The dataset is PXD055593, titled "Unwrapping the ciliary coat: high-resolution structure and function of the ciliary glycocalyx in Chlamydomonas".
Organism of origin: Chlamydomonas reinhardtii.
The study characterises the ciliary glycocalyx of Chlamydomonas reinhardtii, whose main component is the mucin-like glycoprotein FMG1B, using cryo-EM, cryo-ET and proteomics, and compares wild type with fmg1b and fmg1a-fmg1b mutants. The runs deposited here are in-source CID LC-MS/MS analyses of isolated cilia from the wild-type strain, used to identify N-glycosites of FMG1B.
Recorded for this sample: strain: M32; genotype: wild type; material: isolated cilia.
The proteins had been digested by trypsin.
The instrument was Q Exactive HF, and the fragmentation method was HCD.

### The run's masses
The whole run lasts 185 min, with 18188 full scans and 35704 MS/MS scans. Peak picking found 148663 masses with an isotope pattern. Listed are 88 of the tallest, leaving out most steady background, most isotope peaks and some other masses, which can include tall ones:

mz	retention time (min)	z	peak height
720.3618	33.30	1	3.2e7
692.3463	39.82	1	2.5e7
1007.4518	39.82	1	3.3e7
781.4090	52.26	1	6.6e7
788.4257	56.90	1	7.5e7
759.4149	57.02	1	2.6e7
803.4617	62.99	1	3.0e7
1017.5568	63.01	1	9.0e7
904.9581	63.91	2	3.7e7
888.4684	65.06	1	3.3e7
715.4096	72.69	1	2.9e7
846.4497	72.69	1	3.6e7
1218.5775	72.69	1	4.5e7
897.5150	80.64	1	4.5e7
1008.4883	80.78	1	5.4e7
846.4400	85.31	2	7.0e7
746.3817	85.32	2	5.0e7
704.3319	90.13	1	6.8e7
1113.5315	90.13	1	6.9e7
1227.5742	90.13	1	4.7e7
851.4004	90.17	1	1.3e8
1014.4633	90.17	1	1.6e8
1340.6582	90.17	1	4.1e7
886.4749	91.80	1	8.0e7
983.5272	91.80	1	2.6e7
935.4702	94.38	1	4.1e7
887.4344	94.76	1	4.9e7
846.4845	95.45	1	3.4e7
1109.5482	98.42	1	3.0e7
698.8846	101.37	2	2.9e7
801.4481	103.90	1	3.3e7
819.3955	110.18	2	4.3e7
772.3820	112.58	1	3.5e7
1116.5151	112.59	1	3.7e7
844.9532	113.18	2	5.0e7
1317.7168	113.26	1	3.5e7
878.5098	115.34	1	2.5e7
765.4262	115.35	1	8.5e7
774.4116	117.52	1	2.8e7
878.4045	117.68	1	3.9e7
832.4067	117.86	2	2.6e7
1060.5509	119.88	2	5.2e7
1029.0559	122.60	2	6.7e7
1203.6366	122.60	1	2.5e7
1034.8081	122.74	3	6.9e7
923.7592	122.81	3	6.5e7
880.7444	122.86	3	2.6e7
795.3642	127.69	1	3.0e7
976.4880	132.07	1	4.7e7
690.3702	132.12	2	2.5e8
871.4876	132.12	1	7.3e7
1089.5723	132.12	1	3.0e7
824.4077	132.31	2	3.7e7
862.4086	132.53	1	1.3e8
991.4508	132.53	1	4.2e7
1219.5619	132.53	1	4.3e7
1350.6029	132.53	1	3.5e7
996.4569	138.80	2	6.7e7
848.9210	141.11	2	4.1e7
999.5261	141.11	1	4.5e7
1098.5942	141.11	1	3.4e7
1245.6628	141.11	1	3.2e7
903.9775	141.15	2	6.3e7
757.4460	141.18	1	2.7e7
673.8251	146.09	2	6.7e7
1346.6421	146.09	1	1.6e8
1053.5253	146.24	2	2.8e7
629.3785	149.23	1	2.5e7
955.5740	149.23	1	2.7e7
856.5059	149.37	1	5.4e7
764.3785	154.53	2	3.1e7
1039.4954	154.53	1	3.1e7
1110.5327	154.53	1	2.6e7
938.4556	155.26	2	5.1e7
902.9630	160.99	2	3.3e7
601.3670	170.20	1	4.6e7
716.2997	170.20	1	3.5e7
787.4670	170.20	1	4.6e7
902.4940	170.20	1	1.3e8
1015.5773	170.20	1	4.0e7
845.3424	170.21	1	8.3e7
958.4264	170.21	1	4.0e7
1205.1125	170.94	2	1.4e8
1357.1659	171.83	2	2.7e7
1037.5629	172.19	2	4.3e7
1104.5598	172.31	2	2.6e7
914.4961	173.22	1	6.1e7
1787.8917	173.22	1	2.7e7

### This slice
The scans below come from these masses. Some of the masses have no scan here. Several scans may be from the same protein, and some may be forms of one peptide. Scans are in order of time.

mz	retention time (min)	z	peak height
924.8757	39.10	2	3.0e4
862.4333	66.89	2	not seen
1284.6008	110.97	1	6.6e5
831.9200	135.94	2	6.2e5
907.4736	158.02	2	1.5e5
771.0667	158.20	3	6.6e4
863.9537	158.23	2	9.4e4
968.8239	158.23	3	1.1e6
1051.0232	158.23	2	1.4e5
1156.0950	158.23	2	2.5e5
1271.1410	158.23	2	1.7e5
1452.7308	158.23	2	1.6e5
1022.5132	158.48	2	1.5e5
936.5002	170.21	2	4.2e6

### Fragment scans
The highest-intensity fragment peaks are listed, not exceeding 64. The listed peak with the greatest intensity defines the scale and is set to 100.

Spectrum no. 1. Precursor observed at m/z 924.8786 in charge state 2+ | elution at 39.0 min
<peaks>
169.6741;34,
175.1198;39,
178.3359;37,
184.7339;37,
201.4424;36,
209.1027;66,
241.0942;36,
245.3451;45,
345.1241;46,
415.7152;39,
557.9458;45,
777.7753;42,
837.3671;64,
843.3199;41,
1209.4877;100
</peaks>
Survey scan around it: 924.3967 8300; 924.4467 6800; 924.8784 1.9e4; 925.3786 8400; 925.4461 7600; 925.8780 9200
Peaks accounted for:
1209.4877	y12
837.3671	y8
345.1241	b3
175.1198	y1
Plausible peptides:
#1 [+42.0106]-MNGSAHADADENASSSSR 60%
#2 other 40%

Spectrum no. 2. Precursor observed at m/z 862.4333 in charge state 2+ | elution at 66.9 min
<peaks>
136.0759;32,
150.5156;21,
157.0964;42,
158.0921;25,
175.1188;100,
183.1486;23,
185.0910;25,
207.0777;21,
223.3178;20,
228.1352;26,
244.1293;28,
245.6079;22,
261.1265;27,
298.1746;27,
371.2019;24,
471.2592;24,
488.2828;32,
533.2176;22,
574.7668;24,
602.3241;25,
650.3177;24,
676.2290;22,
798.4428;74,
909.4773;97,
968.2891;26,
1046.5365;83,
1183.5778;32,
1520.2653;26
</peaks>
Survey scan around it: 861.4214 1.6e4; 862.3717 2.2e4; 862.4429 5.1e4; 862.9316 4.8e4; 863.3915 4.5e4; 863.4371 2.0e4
Peaks accounted for:
175.1188	y1
909.4773	y9
1046.5365	y10
157.0964	a2
1183.5778	y11
298.1746	b3
158.0921	y1-NH3
185.0910	b2
Plausible peptides:
#1 SPLENHHSAASFSALR 90%

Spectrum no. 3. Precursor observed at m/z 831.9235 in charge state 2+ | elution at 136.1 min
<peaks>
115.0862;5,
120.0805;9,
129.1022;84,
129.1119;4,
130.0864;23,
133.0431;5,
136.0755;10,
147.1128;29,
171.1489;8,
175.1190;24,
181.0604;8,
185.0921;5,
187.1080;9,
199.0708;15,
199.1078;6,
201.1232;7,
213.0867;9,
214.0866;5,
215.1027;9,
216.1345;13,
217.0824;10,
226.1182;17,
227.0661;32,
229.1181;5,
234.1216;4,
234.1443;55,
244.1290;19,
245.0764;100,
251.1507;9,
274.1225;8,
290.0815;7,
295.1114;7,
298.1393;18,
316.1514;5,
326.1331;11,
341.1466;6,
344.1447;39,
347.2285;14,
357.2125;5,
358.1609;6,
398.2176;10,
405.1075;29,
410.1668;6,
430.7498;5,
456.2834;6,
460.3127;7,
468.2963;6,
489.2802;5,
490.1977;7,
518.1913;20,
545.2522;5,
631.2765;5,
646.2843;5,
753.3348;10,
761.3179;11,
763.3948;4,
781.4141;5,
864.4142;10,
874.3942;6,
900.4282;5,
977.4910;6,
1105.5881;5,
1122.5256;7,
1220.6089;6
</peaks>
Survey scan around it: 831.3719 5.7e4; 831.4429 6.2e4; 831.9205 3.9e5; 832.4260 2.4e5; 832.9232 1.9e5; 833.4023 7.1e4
Peaks accounted for:
245.0764	b2
129.1022	y1-H2O
234.1443	y2
344.1447	b3
227.0661	b2-H2O
405.1075	internal C[+57.0215]ED
147.1128	y1
130.0864	y1-NH3
518.1913	internal IC[+57.0215]ED
244.1290	internal DK
347.2285	y3
216.1345	y2-H2O
326.1331	b3-H2O
864.4142	y7
217.0824	a2
187.1080	internal DV-CO
215.1027	internal DV
274.1225	internal IC[+57.0215]
201.1232	internal LS
290.0815	internal C[+57.0215]E
460.3127	y4
977.4910	y8
358.1609	internal EDL
1220.6089	y10
456.2834	internal VDKI
357.2125	internal DKI
781.4141	b7-H2O
1105.5881	y9
133.0431	imm. C(cam)
229.1181	internal DL
316.1514	a3
Plausible peptides:
#1 EDVVDKIC[+57.0215]EDLLSK 99%

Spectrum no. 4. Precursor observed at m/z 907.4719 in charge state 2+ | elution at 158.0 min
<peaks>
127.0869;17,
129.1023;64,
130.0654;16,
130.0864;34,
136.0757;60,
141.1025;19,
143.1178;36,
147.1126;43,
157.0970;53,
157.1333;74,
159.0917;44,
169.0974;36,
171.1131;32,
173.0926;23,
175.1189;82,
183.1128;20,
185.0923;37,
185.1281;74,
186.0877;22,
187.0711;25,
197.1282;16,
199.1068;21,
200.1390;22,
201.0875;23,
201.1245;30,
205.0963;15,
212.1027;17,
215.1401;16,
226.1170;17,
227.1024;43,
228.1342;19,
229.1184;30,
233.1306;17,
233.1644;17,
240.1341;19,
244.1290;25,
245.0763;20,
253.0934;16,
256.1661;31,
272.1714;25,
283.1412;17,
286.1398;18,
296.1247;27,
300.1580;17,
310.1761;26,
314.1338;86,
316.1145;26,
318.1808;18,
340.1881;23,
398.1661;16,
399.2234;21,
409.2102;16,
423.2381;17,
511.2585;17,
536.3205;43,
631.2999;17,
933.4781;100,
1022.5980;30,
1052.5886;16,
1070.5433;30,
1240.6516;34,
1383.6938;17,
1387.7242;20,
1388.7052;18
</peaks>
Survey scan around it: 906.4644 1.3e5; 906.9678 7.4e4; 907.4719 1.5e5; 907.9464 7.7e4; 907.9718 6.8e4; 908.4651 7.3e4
Peaks accounted for:
933.4781	y8
314.1338	b3
175.1189	y1
157.0970	a2
536.3205	y4
185.0923	b2
1240.6516	y11
1070.5433	y9
296.1247	b3-H2O
340.1881	internal PEI
1387.7242	y12
318.1808	internal IFG
286.1398	a3
283.1412	internal PNA
631.2999	b6
300.1580	internal ADI
423.2381	y3
398.1661	internal PNAD
409.2102	b4-H2O
Plausible peptides:
#1 SPEIFGLHPNADITFR 99%

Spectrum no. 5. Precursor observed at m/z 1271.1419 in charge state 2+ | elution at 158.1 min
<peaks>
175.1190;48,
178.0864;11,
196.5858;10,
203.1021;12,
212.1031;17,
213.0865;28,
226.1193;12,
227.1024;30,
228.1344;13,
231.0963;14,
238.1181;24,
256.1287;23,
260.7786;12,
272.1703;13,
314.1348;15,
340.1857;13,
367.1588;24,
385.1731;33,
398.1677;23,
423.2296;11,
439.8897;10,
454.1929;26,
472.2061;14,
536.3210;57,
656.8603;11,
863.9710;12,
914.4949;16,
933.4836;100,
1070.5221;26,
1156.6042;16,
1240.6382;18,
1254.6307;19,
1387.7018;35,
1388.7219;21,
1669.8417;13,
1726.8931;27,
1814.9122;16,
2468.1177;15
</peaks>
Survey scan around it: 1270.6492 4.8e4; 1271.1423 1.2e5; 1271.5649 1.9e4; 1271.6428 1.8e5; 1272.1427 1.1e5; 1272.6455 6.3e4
Against scan 4, the neutral mass is about 727.34 Da heavier. The peaks in common include that scan's y1, y3, y4, y8, y9, y11 and y12.
Peaks accounted for:
933.4836	y8
536.3210	y4
175.1190	y1
1387.7018	y12
385.1731	internal PGTE
227.1024	internal PE
213.0865	b2-H2O
1726.8931	y15
1070.5221	y9
238.1181	internal PGT-H2O
398.1677	internal PNAD
256.1287	internal PGT
1240.6382	y11
212.1031	internal PN
314.1348	internal ESP
231.0963	b2
340.1857	internal PEI
203.1021	a2
423.2296	y3
Plausible peptides:
#1 ETLPGTESPEIFGLHPNADITFR 90%

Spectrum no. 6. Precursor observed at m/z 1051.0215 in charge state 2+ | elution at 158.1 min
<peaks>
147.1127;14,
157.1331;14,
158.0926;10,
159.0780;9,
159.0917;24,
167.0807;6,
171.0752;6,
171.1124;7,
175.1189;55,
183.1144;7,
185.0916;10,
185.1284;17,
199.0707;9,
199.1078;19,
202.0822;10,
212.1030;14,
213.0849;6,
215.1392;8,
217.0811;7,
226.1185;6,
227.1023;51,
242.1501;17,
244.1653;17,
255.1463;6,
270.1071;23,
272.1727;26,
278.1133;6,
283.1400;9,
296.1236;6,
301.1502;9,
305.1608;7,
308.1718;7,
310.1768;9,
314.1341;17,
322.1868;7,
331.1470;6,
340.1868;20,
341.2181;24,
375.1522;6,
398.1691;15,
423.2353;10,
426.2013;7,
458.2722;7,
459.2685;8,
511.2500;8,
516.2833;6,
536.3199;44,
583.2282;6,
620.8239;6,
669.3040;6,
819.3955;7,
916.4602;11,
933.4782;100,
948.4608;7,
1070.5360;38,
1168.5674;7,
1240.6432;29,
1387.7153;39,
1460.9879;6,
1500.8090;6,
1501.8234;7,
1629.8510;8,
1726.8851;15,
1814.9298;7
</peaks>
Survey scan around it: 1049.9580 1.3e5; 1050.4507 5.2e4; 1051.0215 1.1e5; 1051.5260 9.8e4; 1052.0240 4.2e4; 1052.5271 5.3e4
Relative to scan 4, the neutral mass is about 287.10 Da heavier. Shared peaks include that scan's y1, y3, y4, y8, y9, y11 and y12.
Peaks accounted for:
933.4782	y8
175.1189	y1
227.1023	internal PE
536.3199	y4
1387.7153	y12
1070.5360	y9
1240.6432	y11
270.1071	b3-H2O
340.1868	internal PEI
199.1078	internal PE-CO
314.1341	internal ESP
1726.8851	y15
398.1691	internal PNAD
212.1030	internal PN
916.4602	y8-NH3
185.0916	internal SP
158.0926	y1-NH3
423.2353	y3
283.1400	internal PNA
199.0707	internal ES-H2O
159.0780	b2
511.2500	internal PNADI
215.1392	internal IT
1629.8510	y14
1168.5674	b11
1501.8234	y13 iso1
217.0811	internal ES
322.1868	y2
819.3955	y7-NH3
305.1608	y2-NH3
308.1718	internal GLH
171.1124	internal GL
167.0807	internal SP-H2O
375.1522	b4
620.8239	y11^2+
1500.8090	y13
296.1236	internal ESP-H2O
583.2282	b6-H2O
Plausible peptides:
#1 GTESPEIFGLHPNADITFR 99%

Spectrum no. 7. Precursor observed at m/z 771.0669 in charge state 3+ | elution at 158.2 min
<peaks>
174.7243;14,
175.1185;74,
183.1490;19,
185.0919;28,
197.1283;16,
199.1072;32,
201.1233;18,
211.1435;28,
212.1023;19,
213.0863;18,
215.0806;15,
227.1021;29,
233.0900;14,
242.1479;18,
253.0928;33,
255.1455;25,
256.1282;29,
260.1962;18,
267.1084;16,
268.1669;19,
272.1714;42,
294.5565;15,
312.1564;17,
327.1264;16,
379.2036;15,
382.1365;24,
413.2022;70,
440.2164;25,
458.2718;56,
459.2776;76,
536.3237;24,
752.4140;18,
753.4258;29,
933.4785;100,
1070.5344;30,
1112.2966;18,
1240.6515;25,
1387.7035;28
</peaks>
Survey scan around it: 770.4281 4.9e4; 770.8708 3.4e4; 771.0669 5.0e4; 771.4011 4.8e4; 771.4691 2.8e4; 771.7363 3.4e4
Relative to scan 6, this peptide measures about 210.15 Da heavier. The peaks in common include that scan's y1, y4, y8, y9, y11 and y12.
Peaks accounted for:
933.4785	y8
175.1185	y1
1070.5344	y9
256.1282	internal PGT
1387.7035	y12
211.1435	b2
1240.6515	y11
536.3237	y4
268.1669	b3
183.1490	a2
Plausible peptides:
#1 LPGTESPEIFGLHPNADITFR 90%

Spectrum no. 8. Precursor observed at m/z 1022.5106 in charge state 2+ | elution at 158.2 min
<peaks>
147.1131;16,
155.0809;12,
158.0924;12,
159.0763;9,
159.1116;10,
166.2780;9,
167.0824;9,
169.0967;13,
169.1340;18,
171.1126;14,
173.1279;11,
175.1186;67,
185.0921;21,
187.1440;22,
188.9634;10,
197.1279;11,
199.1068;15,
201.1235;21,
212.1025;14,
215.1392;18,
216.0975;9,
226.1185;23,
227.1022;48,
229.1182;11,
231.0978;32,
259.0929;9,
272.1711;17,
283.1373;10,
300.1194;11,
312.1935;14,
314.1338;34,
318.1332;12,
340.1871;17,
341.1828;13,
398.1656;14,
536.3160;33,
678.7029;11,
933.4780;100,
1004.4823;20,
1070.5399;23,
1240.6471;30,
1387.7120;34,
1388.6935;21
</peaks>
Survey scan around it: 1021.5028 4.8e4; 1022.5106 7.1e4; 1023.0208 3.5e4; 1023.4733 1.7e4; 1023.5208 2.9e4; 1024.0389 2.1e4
Compared with scan 6, the neutral mass is about 57.02 Da lighter. Shared peaks include scan 6's y1, y4, y8, y9, y11 and y12. Shifted by that mass: scan 6's b4 to 318.1332 (b3 here).
Peaks accounted for:
933.4780	y8
175.1186	y1
227.1022	internal PE
1387.7120	y12
314.1338	internal ESP
536.3160	y4
231.0978	b2
1240.6471	y11
1070.5399	y9
187.1440	internal IT-CO
185.0921	internal SP
201.1235	internal DI-CO
215.1392	internal IT
340.1871	internal PEI
199.1068	internal PE-CO
171.1126	internal GL
212.1025	internal PN
398.1656	internal PNAD
158.0924	y1-NH3
318.1332	b3
197.1279	internal IT-H2O
229.1182	internal DI
300.1194	b3-H2O
167.0824	internal SP-H2O
Plausible peptides:
#1 TESPEIFGLHPNADITFR 90%

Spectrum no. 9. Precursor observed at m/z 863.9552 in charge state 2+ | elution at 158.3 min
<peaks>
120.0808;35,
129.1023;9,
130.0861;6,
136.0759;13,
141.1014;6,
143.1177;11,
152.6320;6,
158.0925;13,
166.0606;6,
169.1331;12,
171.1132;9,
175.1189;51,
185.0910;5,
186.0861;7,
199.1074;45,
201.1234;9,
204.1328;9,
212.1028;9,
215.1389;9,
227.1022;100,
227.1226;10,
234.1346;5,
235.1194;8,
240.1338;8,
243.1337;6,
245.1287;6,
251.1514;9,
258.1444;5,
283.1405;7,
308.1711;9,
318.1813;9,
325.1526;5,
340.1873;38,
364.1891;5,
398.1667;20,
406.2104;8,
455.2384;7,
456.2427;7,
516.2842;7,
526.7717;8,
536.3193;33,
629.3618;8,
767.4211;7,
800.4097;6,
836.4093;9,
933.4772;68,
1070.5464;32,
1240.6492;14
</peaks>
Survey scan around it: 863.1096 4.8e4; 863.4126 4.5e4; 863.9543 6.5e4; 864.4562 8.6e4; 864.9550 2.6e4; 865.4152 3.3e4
Against scan 4, the neutral mass is about 87.03 Da lighter. Recurring here: that scan's y1, y4, y8, y9 and y11. Moved by the same mass: that scan's b3 to 227.1022 (b2 here).
Peaks accounted for:
227.1022	b2
933.4772	y8
175.1189	y1
199.1074	a2
340.1873	b3
120.0808	imm. F
536.3193	y4
1070.5464	y9
398.1667	internal PNAD
1240.6492	y11
158.0925	y1-NH3
143.1177	internal GL-CO
212.1028	internal PN
215.1389	internal IT
318.1813	internal IFG
251.1514	internal LH
171.1132	internal GL
308.1711	internal GLH
526.7717	y9-H2O^2+
235.1194	internal HP
406.2104	y3-NH3
283.1405	internal PNA
455.2384	internal FGLH
186.0861	internal NA
243.1337	internal EI
Plausible peptides:
#1 PEIFGLHPNADITFR 99%

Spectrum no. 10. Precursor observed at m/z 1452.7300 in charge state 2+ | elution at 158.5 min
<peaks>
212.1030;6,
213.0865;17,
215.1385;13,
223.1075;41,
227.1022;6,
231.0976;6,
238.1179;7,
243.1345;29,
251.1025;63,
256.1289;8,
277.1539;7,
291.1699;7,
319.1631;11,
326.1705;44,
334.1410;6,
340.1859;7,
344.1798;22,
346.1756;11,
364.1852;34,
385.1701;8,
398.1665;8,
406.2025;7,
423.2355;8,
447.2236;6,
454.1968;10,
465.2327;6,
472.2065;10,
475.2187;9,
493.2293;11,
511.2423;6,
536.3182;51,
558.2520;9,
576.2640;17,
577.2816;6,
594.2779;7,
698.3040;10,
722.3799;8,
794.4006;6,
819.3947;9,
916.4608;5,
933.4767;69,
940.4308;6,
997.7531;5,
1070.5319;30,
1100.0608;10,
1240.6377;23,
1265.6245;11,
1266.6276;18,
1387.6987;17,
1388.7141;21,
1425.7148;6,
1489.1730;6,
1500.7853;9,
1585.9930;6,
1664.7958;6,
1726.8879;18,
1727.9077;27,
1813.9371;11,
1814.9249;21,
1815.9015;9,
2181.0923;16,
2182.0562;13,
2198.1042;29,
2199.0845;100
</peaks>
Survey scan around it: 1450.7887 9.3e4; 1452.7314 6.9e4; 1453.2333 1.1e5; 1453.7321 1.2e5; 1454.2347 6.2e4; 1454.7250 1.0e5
Relative to scan 5, the neutral mass is about 363.18 Da heavier. Shared peaks include that scan's y3, y4, y8, y9, y11, y12 and y15. Moved by the same mass: scan 5's b2 to 594.2779 (b5 here).
Peaks accounted for:
933.4767	y8
251.1025	b2
536.3182	y4
326.1705	internal IET-H2O
223.1075	a2
364.1852	b3
1070.5319	y9
243.1345	internal IE
2198.1042	y20
1240.6377	y11
344.1798	internal IET
1388.7141	y12 iso1
1726.8879	y15
576.2640	b5-H2O
1387.6987	y12
213.0865	internal ET-H2O
2181.0923	y20-NH3
215.1385	internal TL
493.2293	b4
1813.9371	y16
346.1756	b3-H2O
472.2065	internal PGTES
819.3947	y7-NH3
1500.7853	y13
475.2187	b4-H2O
256.1289	internal PGT
423.2355	y3
385.1701	internal PGTE
722.3799	y6
398.1665	internal PNAD
594.2779	b5
238.1179	internal PGT-H2O
406.2025	y3-NH3
340.1859	internal PEI
277.1539	internal YI
447.2236	internal EIFG
231.0976	internal ET
212.1030	internal PN
1664.7958	b15
227.1022	internal PE
465.2327	a4
916.4608	y8-NH3
Plausible peptides:
#1 SYIETLPGTESPEIFGLHPNADITFR 99%

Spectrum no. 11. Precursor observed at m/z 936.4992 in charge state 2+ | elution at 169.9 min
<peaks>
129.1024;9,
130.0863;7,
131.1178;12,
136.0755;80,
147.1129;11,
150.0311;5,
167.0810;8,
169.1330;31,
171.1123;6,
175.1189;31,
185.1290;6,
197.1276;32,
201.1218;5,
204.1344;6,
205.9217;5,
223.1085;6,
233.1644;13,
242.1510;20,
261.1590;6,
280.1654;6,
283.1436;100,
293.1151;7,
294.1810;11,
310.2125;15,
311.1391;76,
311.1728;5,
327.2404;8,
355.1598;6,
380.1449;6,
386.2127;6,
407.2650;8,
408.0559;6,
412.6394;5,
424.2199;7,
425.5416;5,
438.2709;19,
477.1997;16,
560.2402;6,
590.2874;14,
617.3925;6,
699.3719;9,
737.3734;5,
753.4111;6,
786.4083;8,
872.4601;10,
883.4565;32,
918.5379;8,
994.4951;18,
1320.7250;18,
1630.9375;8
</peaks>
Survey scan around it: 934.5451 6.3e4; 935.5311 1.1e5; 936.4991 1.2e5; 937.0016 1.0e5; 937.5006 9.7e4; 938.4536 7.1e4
Peaks accounted for:
283.1436	a2
136.0755	imm. Y
311.1391	b2
883.4565	y7
197.1276	internal PV
169.1330	internal PV-CO
242.1510	internal LQ
438.2709	internal LQPV
994.4951	y8-NH3
1320.7250	y11
477.1997	internal PSYE
310.2125	internal PVL
233.1644	internal FL-CO
294.1810	y2
147.1129	y1
129.1024	y1-H2O
699.3719	y5
407.2650	y3
786.4083	y6
130.0863	y1-NH3
293.1151	internal YE
424.2199	b3
261.1590	internal FL
380.1449	internal SYE
Plausible peptides:
#1 YFLQPVLQPSYELFK 99%

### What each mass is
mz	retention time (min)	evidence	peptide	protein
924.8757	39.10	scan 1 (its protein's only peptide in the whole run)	[+42.0106]-MNGSAHADADENASSSSR (uncertain)	Phosphodiesterase (A0A2K3D180), if the peptide is right (rests on one peptide)
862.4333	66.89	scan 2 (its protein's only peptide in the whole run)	SPLENHHSAASFSALR	Phosphodiesterase (A0A2K3E413) (rests on one peptide)
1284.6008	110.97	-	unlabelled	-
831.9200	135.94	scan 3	EDVVDKIC[+57.0215]EDLLSK	ODA2
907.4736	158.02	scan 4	SPEIFGLHPNADITFR	ODA2
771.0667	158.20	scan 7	LPGTESPEIFGLHPNADITFR	ODA2
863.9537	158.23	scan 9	PEIFGLHPNADITFR	ODA2
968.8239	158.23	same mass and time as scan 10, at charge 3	SYIETLPGTESPEIFGLHPNADITFR	ODA2
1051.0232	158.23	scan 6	GTESPEIFGLHPNADITFR	ODA2
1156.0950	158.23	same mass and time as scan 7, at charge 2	LPGTESPEIFGLHPNADITFR	ODA2
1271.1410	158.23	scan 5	ETLPGTESPEIFGLHPNADITFR	ODA2
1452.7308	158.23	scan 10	SYIETLPGTESPEIFGLHPNADITFR	ODA2
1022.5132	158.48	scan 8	TESPEIFGLHPNADITFR	ODA2
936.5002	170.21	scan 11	YFLQPVLQPSYELFK	ODA2

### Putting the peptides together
- Scans 3, 4, 5, 6, 7, 8, 9, 10 and 11: 9 peptides of Dynein gamma chain, flagellar outer arm (ODA2, Q39575). These scans cover residues 4118-4132, 4155-4180 and 4208-4221 of its 4485 residues.